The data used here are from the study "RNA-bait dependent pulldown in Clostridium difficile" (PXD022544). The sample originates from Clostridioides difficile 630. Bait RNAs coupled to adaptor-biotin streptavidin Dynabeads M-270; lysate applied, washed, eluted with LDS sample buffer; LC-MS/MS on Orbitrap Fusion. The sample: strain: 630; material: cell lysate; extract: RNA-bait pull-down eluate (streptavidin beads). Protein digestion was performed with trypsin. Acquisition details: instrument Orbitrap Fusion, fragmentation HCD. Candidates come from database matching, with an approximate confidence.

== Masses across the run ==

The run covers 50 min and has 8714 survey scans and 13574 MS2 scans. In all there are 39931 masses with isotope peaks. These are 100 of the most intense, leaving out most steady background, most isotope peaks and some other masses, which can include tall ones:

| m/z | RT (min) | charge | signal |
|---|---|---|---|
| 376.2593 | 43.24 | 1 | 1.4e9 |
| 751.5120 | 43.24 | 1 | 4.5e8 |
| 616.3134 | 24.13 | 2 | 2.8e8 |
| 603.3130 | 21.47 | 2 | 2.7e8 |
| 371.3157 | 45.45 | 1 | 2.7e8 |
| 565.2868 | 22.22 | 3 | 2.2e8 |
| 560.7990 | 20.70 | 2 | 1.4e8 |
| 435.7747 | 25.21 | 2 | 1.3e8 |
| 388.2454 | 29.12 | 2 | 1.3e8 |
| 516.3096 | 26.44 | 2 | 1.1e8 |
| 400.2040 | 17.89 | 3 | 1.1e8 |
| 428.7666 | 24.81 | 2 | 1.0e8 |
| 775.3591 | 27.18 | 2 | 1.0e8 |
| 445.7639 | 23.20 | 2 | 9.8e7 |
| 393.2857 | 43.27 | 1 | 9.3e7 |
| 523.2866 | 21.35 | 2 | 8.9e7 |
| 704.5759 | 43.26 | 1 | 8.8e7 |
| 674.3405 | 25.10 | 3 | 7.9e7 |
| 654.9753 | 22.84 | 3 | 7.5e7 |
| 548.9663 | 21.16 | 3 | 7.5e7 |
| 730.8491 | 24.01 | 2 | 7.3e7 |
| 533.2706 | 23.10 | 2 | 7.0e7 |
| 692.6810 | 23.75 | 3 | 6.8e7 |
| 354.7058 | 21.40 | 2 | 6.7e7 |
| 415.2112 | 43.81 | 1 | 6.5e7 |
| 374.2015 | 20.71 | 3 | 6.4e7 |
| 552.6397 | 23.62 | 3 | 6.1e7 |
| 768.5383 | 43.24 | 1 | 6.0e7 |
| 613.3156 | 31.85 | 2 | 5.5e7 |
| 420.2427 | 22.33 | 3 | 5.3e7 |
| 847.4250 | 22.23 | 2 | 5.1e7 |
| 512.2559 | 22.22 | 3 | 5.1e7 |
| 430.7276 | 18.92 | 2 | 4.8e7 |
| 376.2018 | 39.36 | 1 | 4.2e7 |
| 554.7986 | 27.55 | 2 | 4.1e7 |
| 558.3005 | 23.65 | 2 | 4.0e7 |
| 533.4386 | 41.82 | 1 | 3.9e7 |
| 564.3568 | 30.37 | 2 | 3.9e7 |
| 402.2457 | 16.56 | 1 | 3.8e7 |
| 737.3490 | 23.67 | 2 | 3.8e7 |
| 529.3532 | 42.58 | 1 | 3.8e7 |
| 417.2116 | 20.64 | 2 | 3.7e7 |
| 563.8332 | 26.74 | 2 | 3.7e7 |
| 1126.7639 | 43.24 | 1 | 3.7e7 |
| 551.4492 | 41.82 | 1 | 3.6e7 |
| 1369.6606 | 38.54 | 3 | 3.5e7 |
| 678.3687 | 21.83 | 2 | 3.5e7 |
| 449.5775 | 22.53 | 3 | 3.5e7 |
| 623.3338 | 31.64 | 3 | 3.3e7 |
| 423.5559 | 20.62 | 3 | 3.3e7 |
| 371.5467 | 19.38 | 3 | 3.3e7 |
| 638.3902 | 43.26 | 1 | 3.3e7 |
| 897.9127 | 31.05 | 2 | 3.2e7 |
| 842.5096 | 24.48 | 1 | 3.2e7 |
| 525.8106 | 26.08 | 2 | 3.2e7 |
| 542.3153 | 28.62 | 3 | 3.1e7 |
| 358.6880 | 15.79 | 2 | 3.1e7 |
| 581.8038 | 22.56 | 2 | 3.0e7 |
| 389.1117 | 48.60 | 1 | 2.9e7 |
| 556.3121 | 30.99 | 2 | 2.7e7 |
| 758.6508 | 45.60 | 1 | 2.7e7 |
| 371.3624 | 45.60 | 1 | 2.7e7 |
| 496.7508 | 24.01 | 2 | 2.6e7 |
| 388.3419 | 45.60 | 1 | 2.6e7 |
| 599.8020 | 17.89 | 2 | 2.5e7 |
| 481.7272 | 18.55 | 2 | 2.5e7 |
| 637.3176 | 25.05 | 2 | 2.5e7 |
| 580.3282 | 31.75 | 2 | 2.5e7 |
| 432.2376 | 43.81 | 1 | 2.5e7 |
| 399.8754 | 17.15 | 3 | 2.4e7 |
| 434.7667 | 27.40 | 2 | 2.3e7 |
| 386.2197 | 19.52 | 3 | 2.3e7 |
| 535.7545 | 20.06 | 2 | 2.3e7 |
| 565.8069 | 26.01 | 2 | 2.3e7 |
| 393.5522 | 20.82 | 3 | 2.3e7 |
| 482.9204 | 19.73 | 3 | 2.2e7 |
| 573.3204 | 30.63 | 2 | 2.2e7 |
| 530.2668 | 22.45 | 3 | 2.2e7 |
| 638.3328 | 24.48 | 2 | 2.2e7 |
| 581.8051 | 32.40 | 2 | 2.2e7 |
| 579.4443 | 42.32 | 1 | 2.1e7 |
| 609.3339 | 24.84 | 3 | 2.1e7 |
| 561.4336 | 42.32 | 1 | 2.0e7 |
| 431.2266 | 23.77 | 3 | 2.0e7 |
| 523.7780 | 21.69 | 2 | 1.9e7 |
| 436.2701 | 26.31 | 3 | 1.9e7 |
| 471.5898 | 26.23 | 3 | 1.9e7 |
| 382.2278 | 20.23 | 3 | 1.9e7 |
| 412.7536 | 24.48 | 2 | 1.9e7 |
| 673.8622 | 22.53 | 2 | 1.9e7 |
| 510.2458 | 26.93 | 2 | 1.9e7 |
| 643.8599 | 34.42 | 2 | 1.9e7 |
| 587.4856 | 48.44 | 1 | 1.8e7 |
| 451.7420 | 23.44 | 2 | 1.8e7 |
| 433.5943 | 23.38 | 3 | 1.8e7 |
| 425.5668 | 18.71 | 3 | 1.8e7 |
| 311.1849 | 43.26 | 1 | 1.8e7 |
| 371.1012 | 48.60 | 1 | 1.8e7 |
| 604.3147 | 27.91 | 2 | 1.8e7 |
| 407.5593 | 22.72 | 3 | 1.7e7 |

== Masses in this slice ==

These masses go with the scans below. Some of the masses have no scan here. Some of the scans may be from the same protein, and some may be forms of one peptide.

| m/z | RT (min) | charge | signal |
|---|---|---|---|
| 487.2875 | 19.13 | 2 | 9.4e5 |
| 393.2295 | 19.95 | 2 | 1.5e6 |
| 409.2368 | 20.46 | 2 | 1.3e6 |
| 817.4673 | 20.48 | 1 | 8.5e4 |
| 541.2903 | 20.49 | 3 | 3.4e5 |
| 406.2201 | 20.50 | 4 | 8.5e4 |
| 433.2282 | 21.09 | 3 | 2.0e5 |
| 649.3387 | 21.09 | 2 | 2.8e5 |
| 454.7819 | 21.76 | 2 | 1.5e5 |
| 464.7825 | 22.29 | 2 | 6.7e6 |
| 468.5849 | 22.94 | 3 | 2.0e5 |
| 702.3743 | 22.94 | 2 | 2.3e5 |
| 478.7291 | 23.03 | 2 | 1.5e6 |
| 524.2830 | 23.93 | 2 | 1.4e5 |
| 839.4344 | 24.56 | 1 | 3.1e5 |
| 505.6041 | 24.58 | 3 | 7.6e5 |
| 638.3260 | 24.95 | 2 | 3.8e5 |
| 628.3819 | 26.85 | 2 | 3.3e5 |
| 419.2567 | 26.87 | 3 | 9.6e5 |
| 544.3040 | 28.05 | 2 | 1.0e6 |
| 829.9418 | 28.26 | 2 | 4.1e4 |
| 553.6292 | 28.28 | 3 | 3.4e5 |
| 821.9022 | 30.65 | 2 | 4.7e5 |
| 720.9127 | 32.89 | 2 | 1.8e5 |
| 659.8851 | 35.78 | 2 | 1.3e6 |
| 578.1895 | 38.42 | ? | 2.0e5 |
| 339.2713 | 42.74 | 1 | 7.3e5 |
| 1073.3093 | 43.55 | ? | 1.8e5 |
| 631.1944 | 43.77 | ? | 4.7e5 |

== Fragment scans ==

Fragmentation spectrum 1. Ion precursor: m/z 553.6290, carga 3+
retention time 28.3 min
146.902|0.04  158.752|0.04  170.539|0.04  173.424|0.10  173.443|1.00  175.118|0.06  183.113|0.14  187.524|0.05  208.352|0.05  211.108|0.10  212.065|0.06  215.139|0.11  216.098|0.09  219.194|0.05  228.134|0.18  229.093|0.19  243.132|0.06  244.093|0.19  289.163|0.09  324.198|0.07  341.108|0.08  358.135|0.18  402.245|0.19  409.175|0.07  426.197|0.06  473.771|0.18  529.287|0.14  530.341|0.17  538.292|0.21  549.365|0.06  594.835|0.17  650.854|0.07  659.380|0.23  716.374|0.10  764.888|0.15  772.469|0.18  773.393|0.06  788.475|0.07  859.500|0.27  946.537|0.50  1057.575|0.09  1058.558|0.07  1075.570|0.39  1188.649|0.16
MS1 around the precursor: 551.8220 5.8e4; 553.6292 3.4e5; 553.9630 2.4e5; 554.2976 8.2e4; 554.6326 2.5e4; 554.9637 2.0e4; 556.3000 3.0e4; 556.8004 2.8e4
Explained peaks: 175.118 y1 +R, 289.163 y2 +N, 402.245 y3 +L, 530.341 y4 +K, 659.380 y5 +E, 772.469 y6 +L, 859.500 y7 +S, 946.537 y8 +S, 473.771 y8^2, 1075.570 y9 +E, 538.292 y9^2, 1188.649 y10 +L, 594.835 y10^2, 716.374 y12^2 +NE, 773.393 y13^2 +N, 228.134 b2 +IN, 1057.575 y9-18, 1058.558 y9-17, 529.287 y9-18^2, 764.888 y13-17^2, 211.108 b2-17, 215.139 internal EL-28, 216.098 internal NE-28, 229.093 internal NN, 243.132 internal EL, 244.093 internal NE, 358.135 internal NNE
Peptide call: INNELESSLEKLNR
ID confidence: 99%
From: Stage 0 sporulation protein A homolog (CD630_05370, Q188Y2)

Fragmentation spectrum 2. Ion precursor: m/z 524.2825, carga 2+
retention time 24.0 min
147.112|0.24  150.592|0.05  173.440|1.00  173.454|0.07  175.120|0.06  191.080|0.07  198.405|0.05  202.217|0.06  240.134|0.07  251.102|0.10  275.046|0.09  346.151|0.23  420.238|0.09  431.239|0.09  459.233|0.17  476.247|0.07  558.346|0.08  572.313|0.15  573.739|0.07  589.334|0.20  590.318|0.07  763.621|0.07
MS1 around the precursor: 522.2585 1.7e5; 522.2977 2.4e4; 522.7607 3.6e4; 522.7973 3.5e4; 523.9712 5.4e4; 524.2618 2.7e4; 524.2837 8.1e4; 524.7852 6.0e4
Explained peaks: 147.112 y1 +K, 476.247 y5, 589.334 y6 +L, 420.238 y8^2 +HL, 346.151 b3 +[-17.0265]-QPH, 459.233 b4 +L, 572.313 b5 +L, 191.080 b2-18, 431.239 a4
Peptide call: [-17.0265]-QPHLLSGGQK
ID confidence: 99%
From: Energy-coupling factor transporter ATP-binding protein EcfA1 (ecfA1, Q18CJ0)

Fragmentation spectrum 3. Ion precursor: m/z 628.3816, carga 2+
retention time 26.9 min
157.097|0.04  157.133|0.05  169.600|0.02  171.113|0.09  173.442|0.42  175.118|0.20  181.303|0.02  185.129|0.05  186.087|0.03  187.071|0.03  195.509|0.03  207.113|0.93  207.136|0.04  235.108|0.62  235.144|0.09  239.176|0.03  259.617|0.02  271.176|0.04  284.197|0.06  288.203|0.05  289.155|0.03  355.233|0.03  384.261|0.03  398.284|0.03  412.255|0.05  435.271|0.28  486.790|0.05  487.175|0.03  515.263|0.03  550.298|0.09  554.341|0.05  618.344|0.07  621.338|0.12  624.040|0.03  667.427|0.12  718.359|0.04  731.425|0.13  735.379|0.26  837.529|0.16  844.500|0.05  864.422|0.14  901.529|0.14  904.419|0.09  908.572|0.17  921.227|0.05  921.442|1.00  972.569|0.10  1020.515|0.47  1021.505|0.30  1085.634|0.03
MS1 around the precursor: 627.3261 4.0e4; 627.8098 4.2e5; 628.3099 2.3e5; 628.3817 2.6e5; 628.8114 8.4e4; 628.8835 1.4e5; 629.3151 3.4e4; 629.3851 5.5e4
Explained peaks: 618.344 y5, 731.425 y6 +I, 844.500 y7 +I, 901.529 y8 +G, 972.569 y9 +A, 486.790 y9^2, 1085.634 y10 +I, 171.113 b2 +VA, 284.197 b3 +I, 355.233 b4 +A, 412.255 b5 +G, 554.341 y5-64, 667.427 y6-64, 837.529 y8-64, 908.572 y9-64, 384.261 a5
Peptide call: VAIAGIIAM[+15.9949]RPK
ID confidence: 90%
From: Energy-coupling factor transporter ATP-binding protein EcfA1 (ecfA1, Q18CJ0)
Looks chimeric with: AYVGENADFIR (2+, m/z 627.81): 175.118 y1, 235.108 b2, 288.203 y2, 435.271 y3, 550.298 y4, 621.338 y5, 735.379 y6, 864.422 y7, 921.442 y8, 1020.515 y9

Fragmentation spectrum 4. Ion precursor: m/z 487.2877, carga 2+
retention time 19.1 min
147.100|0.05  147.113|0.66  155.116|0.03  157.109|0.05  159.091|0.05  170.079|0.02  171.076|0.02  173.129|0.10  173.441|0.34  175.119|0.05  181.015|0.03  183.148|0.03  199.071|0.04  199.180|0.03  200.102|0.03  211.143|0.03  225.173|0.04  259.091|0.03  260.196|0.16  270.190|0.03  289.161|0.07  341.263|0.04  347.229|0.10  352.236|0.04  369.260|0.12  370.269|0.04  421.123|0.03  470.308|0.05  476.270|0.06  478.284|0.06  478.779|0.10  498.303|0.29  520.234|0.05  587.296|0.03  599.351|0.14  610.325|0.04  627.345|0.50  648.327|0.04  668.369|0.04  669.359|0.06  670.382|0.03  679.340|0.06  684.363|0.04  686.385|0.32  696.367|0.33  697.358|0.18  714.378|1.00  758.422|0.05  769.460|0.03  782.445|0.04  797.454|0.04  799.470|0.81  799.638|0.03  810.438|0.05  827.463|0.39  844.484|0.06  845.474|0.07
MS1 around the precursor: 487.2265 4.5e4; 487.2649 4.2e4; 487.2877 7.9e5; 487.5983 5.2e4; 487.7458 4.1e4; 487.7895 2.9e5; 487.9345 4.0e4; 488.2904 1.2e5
Explained peaks: 147.113 y1 +K, 260.196 y2 +L, 347.229 y3 +S, 476.270 y4 +E, 270.190 b2 +RI, 369.260 b3 +V, 498.303 b4 +E, 627.345 b5 +E, 714.378 b6 +S, 827.463 b7 +L, 352.236 b3-17, 696.367 b6-18, 810.438 b7-17, 341.263 a3, 470.308 a4, 599.351 a5, 686.385 a6, 799.470 a7, 478.284 prec-18^2, 259.091 internal EE
Peptide call: RIVEESLK
ID confidence: 99%
From: Energy-coupling factor transporter ATP-binding protein EcfA1 (ecfA1, Q18CJ0)

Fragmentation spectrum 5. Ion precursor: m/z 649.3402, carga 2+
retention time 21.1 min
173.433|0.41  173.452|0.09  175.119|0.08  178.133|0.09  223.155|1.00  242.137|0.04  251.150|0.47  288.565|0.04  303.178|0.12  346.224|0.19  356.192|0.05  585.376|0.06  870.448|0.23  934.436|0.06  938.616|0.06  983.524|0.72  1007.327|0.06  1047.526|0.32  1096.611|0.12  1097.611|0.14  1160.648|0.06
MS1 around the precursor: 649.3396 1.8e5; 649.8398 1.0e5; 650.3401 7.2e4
Explained peaks: 175.119 y1 +R, 303.178 y2 +Q, 934.436 y7, 1047.526 y8 +I, 251.150 b2 +HI, 870.448 y7-64, 983.524 y8-64, 1096.611 y9-64, 346.224 b3-18, 223.155 a2, 356.192 internal INQ, 1097.611 y9-64+i
Peptide call: HIINQLM[+15.9949]EQR
ID confidence: 90%
From: Stage 0 sporulation protein A homolog (CD630_05370, Q188Y2)

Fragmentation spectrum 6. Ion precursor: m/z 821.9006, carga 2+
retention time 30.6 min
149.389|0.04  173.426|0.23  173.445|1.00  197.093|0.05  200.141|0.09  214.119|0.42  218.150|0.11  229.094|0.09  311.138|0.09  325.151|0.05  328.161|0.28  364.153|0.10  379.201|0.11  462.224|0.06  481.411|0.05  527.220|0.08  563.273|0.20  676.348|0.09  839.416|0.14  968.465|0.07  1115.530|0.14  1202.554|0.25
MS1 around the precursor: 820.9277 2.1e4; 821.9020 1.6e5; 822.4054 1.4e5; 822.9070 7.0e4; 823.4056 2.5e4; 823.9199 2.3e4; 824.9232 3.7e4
Explained peaks: 218.150 y2 +AK, 462.224 y4 +DE, 563.273 y5 +T, 676.348 y6 +I, 839.416 y7 +Y, 968.465 y8 +E, 1115.530 y9 +F, 1202.554 y10 +S, 214.119 b2 +VN, 328.161 b3 +N, 200.141 y2-18, 197.093 b2-17, 311.138 b3-17, 229.094 internal NN, 364.153 internal SFE
Peptide call: VNNISFEYITDEAK
ID confidence: 99%
From: Energy-coupling factor transporter ATP-binding protein EcfA1 (ecfA1, Q18CJ0)

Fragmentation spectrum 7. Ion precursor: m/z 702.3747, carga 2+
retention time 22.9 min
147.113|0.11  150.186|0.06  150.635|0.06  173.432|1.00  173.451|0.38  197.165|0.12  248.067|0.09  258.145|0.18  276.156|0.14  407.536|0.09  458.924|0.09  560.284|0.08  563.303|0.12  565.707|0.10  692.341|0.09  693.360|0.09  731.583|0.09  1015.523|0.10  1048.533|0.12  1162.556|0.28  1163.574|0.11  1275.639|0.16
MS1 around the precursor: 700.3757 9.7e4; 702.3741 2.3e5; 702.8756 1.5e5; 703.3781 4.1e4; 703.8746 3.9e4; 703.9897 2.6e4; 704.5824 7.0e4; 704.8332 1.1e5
Explained peaks: 147.113 y1 +K, 276.156 y2 +E, 563.303 y5 +SSL, 692.341 y6 +E, 1048.533 y9 +NEL, 1162.556 y10 +N, 1275.639 y11 +I, 1015.523 b9, 258.145 y2-18, 693.360 prec-18^2
Peptide call: KINNELESSLEK
ID confidence: 99%
From: Stage 0 sporulation protein A homolog (CD630_05370, Q188Y2)

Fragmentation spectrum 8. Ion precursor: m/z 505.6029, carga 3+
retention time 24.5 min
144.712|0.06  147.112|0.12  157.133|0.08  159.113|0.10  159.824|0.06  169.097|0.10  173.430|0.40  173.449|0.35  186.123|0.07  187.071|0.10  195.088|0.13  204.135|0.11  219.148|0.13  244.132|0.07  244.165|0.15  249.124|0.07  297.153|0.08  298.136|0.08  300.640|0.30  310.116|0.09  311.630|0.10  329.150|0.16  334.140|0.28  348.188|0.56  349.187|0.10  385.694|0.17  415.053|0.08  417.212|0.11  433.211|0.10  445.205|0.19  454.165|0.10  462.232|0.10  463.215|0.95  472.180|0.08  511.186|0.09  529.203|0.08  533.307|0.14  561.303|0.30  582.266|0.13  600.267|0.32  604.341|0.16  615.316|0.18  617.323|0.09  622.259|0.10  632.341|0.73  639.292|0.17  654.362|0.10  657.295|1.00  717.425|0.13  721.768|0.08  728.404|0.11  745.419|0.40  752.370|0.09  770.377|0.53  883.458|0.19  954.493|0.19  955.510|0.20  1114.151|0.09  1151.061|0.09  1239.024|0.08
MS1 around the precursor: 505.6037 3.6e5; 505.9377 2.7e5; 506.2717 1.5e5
Explained peaks: 147.112 y1 +K, 204.135 y2 +G, 348.188 y4 +GS, 463.215 y5 +N[+0.9840], 600.267 y6 +H, 300.640 y6^2, 657.295 y7 +G, 329.150 y7^2, 770.377 y8 +I, 385.694 y8^2, 883.458 y9 +I, 954.493 y10 +A, 186.123 b2 +KG, 462.232 b4 +EF, 561.303 b5 +V, 632.341 b6 +A, 745.419 b7 +I, 582.266 y6-18, 639.292 y7-18, 752.370 y8-18, 169.097 b2-17, 297.153 b3-18, 298.136 b3-17, 445.205 b4-17, 615.316 b6-17, 728.404 b7-17, 533.307 a5, 604.341 a6, 717.425 a7, 187.071 internal GE, 195.088 internal GH, 310.116 internal GHN[+0.9840], 334.140 internal GEF
Peptide call: KGEFVAIIGHN[+0.9840]GSGK
ID confidence: 99%
From: Energy-coupling factor transporter ATP-binding protein EcfA1 (ecfA1, Q18CJ0)

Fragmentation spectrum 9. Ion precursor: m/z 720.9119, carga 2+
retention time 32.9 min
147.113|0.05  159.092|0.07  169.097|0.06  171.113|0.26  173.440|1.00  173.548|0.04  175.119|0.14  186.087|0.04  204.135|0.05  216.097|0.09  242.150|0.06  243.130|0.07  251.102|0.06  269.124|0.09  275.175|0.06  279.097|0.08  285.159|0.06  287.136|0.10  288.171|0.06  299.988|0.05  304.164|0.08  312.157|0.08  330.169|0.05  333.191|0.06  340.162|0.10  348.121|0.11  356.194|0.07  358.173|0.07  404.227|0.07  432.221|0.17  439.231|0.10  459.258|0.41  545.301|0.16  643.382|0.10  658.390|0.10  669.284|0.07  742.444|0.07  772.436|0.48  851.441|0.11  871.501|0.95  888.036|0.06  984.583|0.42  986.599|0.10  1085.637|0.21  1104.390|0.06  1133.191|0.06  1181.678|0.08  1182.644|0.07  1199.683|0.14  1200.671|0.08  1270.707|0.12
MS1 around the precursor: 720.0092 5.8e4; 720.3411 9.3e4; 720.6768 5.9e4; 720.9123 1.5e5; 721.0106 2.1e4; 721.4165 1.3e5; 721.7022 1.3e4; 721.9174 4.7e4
Explained peaks: 175.119 y1 +R, 304.164 y2 +E, 432.221 y3 +Q, 545.301 y4 +I, 658.390 y5 +L, 772.436 y6 +N, 871.501 y7 +V, 984.583 y8 +I, 1085.637 y9 +T, 1199.683 y10 +N, 1270.707 y11 +A, 171.113 b2 +VA, 242.150 b3 +A, 356.194 b4 +N, 287.136 y2-17, 1181.678 y10-18, 1182.644 y10-17, 439.231 b5-18, 186.087 internal AN, 216.097 internal NT, 358.173 internal AANT
Peptide call: VAANTIVNLIQER
ID confidence: 99%
From: Transcriptional regulator, LacI family (scrR, Q187B3)

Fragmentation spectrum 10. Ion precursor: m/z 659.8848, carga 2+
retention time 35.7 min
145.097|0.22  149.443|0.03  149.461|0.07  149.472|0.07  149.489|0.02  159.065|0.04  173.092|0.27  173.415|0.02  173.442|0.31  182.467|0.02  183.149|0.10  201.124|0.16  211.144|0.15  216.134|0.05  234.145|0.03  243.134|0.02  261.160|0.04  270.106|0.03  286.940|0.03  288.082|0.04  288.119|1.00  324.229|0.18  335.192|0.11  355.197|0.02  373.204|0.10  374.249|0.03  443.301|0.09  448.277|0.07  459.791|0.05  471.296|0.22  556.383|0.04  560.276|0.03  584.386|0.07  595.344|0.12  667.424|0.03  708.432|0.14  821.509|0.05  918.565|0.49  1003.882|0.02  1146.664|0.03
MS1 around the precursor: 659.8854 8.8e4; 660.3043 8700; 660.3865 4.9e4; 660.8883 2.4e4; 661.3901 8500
Explained peaks: 234.145 y2 +SK, 335.192 y3 +T, 448.277 y4 +I, 595.344 y5 +F, 708.432 y6 +I, 821.509 y7 +I, 918.565 y8 +P, 459.791 y8^2, 1146.664 y10 +DI, 173.092 b2 +TA, 288.119 b3 +D, 216.134 y2-18, 270.106 b3-18, 145.097 a2, 183.149 internal IP-28, 211.144 internal IP, 261.160 internal IF, 324.229 internal IPI, 471.296 internal PIIF
Peptide call: TADIPIIFITSK
ID confidence: 99%
From: Stage 0 sporulation protein A homolog (CD630_05370, Q188Y2)

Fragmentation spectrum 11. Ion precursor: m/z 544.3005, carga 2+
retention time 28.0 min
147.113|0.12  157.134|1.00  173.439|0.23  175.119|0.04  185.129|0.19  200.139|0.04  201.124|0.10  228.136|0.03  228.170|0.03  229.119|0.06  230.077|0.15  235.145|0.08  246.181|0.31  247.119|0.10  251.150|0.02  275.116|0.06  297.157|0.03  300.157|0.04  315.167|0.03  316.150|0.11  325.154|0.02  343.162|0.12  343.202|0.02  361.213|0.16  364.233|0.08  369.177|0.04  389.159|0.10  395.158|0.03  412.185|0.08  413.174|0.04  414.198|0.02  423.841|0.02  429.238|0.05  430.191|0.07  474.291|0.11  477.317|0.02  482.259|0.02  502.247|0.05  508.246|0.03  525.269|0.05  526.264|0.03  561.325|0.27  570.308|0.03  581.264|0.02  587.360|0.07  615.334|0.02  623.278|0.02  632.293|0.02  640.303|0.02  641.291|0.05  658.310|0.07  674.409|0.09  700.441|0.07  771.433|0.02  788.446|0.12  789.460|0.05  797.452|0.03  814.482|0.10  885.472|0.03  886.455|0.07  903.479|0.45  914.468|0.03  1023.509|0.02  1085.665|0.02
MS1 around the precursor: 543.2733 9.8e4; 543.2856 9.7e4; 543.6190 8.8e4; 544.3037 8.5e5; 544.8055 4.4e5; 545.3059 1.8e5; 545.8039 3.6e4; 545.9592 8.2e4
Explained peaks: 147.113 y1 +K, 246.181 y2 +V, 361.213 y3 +D, 474.291 y4 +L, 561.325 y5 +S, 674.409 y6 +L, 788.446 y7 +N, 903.479 y8 +D, 185.129 b2 +AI, 300.157 b3 +D, 414.198 b4 +N, 228.170 y2-18, 885.472 y8-18, 886.455 y8-17, 157.134 a2, 200.139 internal NL-28, 201.124 internal LS, 228.136 internal NL, 229.119 internal ID, 230.077 internal DN, 297.157 internal NLS-18, 315.167 internal NLS, 316.150 internal SLD, 343.162 internal IDN, 429.238 internal LSLD, 430.191 internal DNLS
Peptide call: AIDNLSLDVK
ID confidence: 90%
From: Energy-coupling factor transporter ATP-binding protein EcfA1 (ecfA1, Q18CJ0)

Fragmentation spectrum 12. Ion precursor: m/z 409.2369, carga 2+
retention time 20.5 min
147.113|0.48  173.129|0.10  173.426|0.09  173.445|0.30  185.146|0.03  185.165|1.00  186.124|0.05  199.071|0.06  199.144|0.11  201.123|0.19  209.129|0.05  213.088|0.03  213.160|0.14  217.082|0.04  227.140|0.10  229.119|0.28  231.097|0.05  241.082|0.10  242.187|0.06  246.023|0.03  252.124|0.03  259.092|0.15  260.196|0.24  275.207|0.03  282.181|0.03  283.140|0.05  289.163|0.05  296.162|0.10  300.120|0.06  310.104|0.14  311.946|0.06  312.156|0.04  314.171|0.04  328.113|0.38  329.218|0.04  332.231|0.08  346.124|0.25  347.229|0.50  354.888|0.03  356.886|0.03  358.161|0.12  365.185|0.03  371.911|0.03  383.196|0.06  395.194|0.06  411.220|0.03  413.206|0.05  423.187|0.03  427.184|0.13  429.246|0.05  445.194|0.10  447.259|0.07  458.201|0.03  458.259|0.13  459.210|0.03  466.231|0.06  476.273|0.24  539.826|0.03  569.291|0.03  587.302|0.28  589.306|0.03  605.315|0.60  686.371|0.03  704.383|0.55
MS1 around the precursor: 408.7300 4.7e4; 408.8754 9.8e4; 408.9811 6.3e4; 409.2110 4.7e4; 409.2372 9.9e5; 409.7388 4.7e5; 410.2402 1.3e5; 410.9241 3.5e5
Against scan 4, this peptide measures about 156.10 Da lighter. Shared peaks include that scan's y1, y2, y3 and y4. Moved by the same mass: scan 4's b3 to 213.160 (b2 here).
Explained peaks: 147.113 y1 +K, 260.196 y2 +L, 347.229 y3 +S, 476.273 y4 +E, 605.315 y5 +E, 704.383 y6 +V, 213.160 b2 +IV, 242.187 y2-18, 329.218 y3-18, 458.259 y4-18, 587.302 y5-18, 686.371 y6-18, 185.165 a2, 173.129 internal SL-28, 199.071 internal ES-18, 201.123 internal SL, 217.082 internal ES, 229.119 internal VE, 231.097 internal EE-28, 241.082 internal EE-18, 259.092 internal EE, 328.113 internal EES-18, 346.124 internal EES, 358.161 internal VEE, 445.194 internal VEES, 459.210 internal EESL
Peptide call: IVEESLK
ID confidence: 99%
From: Energy-coupling factor transporter ATP-binding protein EcfA1 (ecfA1, Q18CJ0) (or a close relative)

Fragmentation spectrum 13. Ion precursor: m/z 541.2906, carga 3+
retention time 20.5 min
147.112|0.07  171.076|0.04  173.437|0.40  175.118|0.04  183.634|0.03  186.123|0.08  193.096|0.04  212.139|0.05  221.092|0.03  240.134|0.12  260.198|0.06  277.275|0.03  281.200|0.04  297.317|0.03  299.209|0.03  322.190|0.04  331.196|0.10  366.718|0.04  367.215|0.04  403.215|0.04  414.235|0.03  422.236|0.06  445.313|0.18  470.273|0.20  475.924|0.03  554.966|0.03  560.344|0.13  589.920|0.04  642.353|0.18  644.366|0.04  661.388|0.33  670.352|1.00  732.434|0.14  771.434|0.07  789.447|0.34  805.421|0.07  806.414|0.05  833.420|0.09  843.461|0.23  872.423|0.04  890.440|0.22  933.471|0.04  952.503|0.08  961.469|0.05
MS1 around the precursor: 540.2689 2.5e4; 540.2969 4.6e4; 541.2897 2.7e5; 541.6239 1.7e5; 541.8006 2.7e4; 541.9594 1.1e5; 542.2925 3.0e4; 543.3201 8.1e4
Explained peaks: 147.112 y1 +K, 260.198 y2 +L, 445.313 y4 +GK, 560.344 y5 +D, 661.388 y6 +T, 331.196 y6^2, 732.434 y7 +A, 366.718 y7^2, 789.447 y8 +G, 952.503 y9 +Y, 470.273 b4, 670.352 b6 +AE, 833.420 b7 +Y, 890.440 b8 +G, 961.469 b9 +A, 644.366 y6-17, 322.190 y6-18^2, 771.434 y8-18, 872.423 b8-18, 642.353 a6, 805.421 a7, 186.123 internal GK, 193.096 internal YG-28, 221.092 internal YG, 299.209 internal GKL, 414.235 internal DGKL
Peptide call: VRVDAEYGATDGKLK
ID confidence: 99%
From: Rubrerythrin (CD630_15240, Q18C45)

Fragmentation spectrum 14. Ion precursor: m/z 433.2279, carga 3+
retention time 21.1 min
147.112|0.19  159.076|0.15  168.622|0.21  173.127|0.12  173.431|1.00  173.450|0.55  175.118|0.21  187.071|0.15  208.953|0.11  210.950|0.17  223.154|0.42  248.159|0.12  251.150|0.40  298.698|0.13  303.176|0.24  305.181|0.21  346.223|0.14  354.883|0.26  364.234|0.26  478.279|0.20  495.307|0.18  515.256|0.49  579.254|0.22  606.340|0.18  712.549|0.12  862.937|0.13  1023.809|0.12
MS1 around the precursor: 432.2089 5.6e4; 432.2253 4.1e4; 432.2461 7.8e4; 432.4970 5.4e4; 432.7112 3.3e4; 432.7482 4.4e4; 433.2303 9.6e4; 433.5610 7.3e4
The same neutral mass as scan 5, at another charge and at about the same time. Recurring here: scan 5's b2, y1 and y2.
Explained peaks: 175.118 y1 +R, 303.176 y2 +Q, 579.254 y4 +M[+15.9949]E, 251.150 b2 +HI, 364.234 b3 +I, 478.279 b4 +N, 606.340 b5 +Q, 515.256 y8-18^2, 346.223 b3-18, 223.154 a2
Peptide call: HIINQLM[+15.9949]EQR
ID confidence: 99%
From: Stage 0 sporulation protein A homolog (CD630_05370, Q188Y2)

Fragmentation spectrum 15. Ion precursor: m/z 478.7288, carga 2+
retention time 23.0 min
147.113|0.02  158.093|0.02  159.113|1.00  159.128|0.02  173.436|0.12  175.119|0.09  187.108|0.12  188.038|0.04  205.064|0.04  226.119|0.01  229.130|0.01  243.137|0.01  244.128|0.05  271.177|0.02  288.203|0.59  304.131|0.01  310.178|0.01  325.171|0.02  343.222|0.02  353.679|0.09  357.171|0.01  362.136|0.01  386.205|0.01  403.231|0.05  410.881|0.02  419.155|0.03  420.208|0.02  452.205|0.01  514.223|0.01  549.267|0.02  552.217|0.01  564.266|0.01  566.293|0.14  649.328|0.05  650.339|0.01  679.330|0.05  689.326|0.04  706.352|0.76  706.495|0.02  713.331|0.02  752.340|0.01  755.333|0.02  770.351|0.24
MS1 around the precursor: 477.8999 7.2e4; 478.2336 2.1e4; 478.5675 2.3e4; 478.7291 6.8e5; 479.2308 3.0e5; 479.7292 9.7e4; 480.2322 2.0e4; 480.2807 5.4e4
Explained peaks: 175.119 y1 +R, 288.203 y2 +L, 403.231 y3 +D, 566.293 y4 +Y, 713.331 y5 +M[+15.9949], 357.171 y5^2, 770.351 y6 +G, 187.108 b2 +SV, 244.128 b3 +G, 158.093 y1-17, 271.177 y2-17, 386.205 y3-17, 549.267 y4-17, 649.328 y5-64, 325.171 y5-64^2, 706.352 y6-64, 752.340 y6-18, 226.119 b3-18, 159.113 a2, 205.064 internal GM[+15.9949], 304.131 internal VGM[+15.9949]
Peptide call: SVGM[+15.9949]YDLR
ID confidence: 99%
From: Energy-coupling factor transporter ATP-binding protein EcfA1 (ecfA1, Q18CJ0)

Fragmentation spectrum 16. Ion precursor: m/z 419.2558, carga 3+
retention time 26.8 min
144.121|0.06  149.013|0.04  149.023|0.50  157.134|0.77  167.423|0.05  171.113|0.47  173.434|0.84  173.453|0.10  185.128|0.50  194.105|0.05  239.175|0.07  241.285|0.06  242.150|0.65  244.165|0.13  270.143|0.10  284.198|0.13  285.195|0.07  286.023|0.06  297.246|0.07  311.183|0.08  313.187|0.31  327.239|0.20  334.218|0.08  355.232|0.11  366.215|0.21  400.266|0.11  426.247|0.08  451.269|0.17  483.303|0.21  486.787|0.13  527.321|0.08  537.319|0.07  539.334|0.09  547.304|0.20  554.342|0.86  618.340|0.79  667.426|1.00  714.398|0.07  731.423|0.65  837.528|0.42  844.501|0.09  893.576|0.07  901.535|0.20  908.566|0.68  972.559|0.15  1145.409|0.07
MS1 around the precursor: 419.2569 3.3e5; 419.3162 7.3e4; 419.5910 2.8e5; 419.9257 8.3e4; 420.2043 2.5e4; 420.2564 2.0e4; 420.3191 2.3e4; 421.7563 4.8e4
The same neutral mass as scan 3, in a different charge state and at about the same time. Shared peaks include that scan's b3, b4, y5, y6, y7, y8, y9 and y9^2.
Explained peaks: 244.165 y2 +PK, 400.266 y3 +R, 547.304 y4 +M[+15.9949], 618.340 y5 +A, 731.423 y6 +I, 366.215 y6^2, 844.501 y7 +I, 901.535 y8 +G, 451.269 y8^2, 972.559 y9 +A, 486.787 y9^2, 171.113 b2 +VA, 284.198 b3 +I, 355.232 b4 +A, 483.303 y4-64, 554.342 y5-64, 667.426 y6-64, 714.398 y6-17, 334.218 y6-64^2, 837.528 y8-64, 908.566 y9-64, 327.239 a4, 242.150 internal IAG, 313.187 internal AIAG
Peptide call: VAIAGIIAM[+15.9949]RPK
ID confidence: 99%
From: Energy-coupling factor transporter ATP-binding protein EcfA1 (ecfA1, Q18CJ0)

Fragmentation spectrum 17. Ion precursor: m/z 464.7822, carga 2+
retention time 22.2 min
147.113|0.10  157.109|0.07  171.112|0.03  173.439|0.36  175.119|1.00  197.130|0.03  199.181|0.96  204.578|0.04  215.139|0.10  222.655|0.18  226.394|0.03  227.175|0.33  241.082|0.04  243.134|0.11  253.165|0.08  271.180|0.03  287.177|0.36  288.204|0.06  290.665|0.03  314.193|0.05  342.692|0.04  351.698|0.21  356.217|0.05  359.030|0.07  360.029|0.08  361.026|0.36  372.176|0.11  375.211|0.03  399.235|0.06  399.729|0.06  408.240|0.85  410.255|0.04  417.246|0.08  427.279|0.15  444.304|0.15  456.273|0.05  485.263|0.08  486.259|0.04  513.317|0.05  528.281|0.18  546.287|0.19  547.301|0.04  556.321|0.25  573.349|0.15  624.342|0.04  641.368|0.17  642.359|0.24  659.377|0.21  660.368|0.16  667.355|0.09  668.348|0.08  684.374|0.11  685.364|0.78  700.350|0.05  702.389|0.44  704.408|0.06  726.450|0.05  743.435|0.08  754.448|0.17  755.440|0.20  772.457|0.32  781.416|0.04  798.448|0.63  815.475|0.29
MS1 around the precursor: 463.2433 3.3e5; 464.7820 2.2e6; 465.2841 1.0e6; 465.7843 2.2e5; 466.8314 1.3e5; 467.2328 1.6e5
Explained peaks: -
Peptide call: unidentified

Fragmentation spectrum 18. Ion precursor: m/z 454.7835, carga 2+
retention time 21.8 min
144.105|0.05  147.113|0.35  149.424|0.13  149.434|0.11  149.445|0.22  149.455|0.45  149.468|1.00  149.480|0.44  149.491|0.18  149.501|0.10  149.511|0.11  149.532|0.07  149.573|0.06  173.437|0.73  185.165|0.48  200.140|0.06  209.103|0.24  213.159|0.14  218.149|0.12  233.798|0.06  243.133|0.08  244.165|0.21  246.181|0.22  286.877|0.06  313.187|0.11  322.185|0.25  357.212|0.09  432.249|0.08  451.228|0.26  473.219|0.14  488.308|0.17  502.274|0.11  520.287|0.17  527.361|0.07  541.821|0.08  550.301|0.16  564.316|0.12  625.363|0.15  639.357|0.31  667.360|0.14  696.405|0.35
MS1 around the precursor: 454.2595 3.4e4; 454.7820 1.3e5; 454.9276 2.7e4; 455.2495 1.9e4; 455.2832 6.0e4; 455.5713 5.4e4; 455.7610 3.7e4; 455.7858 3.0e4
Explained peaks: 147.113 y1 +K, 246.181 y2 +V, 488.308 y4 +LE, 625.363 y5 +H, 313.187 y5^2, 696.405 y6 +A, 213.159 b2 +VI, 357.212 y3-18, 185.165 a2, 322.185 internal IAH, 451.228 internal AHLE
Peptide call: VIAHLEVK
ID confidence: 75%
From: Stage 0 sporulation protein A homolog (CD630_05370, Q188Y2), if the peptide is right

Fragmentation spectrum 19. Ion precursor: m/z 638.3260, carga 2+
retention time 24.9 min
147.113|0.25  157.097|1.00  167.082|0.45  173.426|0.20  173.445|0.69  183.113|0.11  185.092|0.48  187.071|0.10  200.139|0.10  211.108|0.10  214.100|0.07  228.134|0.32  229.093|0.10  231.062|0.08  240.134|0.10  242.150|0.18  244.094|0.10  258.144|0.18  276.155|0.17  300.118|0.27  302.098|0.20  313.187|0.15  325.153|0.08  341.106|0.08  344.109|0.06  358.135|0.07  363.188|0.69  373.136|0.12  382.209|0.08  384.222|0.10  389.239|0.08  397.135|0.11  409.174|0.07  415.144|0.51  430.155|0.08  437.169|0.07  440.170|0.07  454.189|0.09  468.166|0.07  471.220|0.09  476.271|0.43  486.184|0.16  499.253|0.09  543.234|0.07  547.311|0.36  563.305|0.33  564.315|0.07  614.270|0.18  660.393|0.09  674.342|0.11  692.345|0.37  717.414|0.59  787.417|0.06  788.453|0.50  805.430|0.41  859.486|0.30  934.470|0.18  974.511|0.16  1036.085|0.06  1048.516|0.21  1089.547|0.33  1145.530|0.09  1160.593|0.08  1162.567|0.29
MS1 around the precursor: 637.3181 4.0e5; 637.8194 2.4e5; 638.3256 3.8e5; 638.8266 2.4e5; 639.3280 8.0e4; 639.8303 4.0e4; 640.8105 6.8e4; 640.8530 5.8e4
Relative to scan 7, the neutral mass is about 128.10 Da lighter. Recurring here: that scan's y1, y2, y5, y6, y9 and y10.
Explained peaks: 147.113 y1 +K, 276.155 y2 +E, 389.239 y3 +L, 476.271 y4 +S, 563.305 y5 +S, 692.345 y6 +E, 805.430 y7 +L, 934.470 y8 +E, 1048.516 y9 +N, 1162.567 y10 +N, 228.134 b2 +IN, 471.220 b4 +NE, 258.144 y2-18, 674.342 y6-18, 787.417 y7-18, 1145.530 y10-17, 211.108 b2-17, 325.153 b3-17, 454.189 b4-17, 200.139 a2, 358.135 internal NNE
Peptide call: INNELESSLEK
ID confidence: 99%
From: Stage 0 sporulation protein A homolog (CD630_05370, Q188Y2)

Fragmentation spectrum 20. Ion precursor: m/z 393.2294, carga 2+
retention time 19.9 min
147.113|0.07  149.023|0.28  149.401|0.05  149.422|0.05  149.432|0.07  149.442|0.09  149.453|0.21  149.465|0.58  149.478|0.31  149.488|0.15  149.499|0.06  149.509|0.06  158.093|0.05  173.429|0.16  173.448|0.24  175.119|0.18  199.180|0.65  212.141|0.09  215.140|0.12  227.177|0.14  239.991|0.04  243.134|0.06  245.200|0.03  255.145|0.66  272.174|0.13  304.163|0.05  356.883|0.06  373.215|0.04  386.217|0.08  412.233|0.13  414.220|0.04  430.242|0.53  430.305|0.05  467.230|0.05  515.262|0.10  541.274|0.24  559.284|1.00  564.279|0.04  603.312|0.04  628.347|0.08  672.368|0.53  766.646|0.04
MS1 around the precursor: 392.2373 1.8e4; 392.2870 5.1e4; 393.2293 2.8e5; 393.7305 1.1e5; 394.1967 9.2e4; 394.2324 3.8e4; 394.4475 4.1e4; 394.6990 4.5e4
Explained peaks: 175.119 y1 +R, 272.174 y2 +P, 373.215 y3 +T, 430.242 y4 +G, 559.284 y5 +E, 672.368 y6 +L, 227.177 b2 +IL, 158.093 y1-17, 255.145 y2-17, 412.233 y4-18, 541.274 y5-18, 199.180 a2, 215.140 internal LE-28, 243.134 internal LE
Peptide call: ILEGTPR
ID confidence: 99%
From: Energy-coupling factor transporter ATP-binding protein EcfA1 (ecfA1, Q18CJ0)

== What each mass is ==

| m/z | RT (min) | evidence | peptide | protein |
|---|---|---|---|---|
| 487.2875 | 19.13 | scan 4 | RIVEESLK | ecfA1 |
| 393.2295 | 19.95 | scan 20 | ILEGTPR | ecfA1 |
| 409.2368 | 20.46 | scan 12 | IVEESLK | ecfA1 (or a close relative) |
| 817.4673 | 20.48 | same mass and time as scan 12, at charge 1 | IVEESLK | ecfA1 (or a close relative) |
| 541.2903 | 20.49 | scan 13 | VRVDAEYGATDGKLK | Rubrerythrin (Q18C45) |
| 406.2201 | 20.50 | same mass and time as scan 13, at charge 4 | VRVDAEYGATDGKLK | Rubrerythrin (Q18C45) |
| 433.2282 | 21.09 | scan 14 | HIINQLM[+15.9949]EQR | Stage 0 sporulation protein A homolog (Q188Y2) |
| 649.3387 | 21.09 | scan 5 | HIINQLM[+15.9949]EQR | Stage 0 sporulation protein A homolog (Q188Y2) |
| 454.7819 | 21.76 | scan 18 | VIAHLEVK (uncertain) | Stage 0 sporulation protein A homolog (Q188Y2), if the peptide is right |
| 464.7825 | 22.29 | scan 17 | unlabelled | - |
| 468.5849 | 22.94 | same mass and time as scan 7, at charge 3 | KINNELESSLEK | Stage 0 sporulation protein A homolog (Q188Y2) |
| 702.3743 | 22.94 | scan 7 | KINNELESSLEK | Stage 0 sporulation protein A homolog (Q188Y2) |
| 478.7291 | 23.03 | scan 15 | SVGM[+15.9949]YDLR | ecfA1 |
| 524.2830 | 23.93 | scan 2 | [-17.0265]-QPHLLSGGQK | ecfA1 |
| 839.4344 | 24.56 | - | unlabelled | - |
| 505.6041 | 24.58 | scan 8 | KGEFVAIIGHN[+0.9840]GSGK | ecfA1 |
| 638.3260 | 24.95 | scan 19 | INNELESSLEK | Stage 0 sporulation protein A homolog (Q188Y2) |
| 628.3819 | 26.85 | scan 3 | VAIAGIIAM[+15.9949]RPK | ecfA1 |
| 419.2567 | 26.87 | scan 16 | VAIAGIIAM[+15.9949]RPK | ecfA1 |
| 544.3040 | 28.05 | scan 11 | AIDNLSLDVK | ecfA1 |
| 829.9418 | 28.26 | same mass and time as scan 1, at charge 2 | INNELESSLEKLNR | Stage 0 sporulation protein A homolog (Q188Y2) |
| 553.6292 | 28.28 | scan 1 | INNELESSLEKLNR | Stage 0 sporulation protein A homolog (Q188Y2) |
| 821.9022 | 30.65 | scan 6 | VNNISFEYITDEAK | ecfA1 |
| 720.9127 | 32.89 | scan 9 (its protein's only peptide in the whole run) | VAANTIVNLIQER | scrR (rests on one peptide) |
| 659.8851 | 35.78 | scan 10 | TADIPIIFITSK | Stage 0 sporulation protein A homolog (Q188Y2) |
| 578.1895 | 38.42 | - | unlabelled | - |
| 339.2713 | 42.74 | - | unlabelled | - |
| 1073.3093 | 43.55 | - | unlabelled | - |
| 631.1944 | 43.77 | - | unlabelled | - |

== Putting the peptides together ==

- Scans 1, 5, 7, 10, 14 and 19: 5 peptides of Stage 0 sporulation protein A homolog (CD630_05370, Q188Y2). These scans cover residues 78-89, 135-149 and 164-173 of its 319 residues. Scan 18 may belong here too.
- Scans 2, 3, 4, 6, 8, 11, 12, 15, 16 and 20: 9 peptides of Energy-coupling factor transporter ATP-binding protein EcfA1 (ecfA1, Q18CJ0). These scans cover residues 7-20, 23-47, 121-136, 139-148, 151-162 and 221-227 of its 277 residues. 1 of the peptides could also come from a close relative.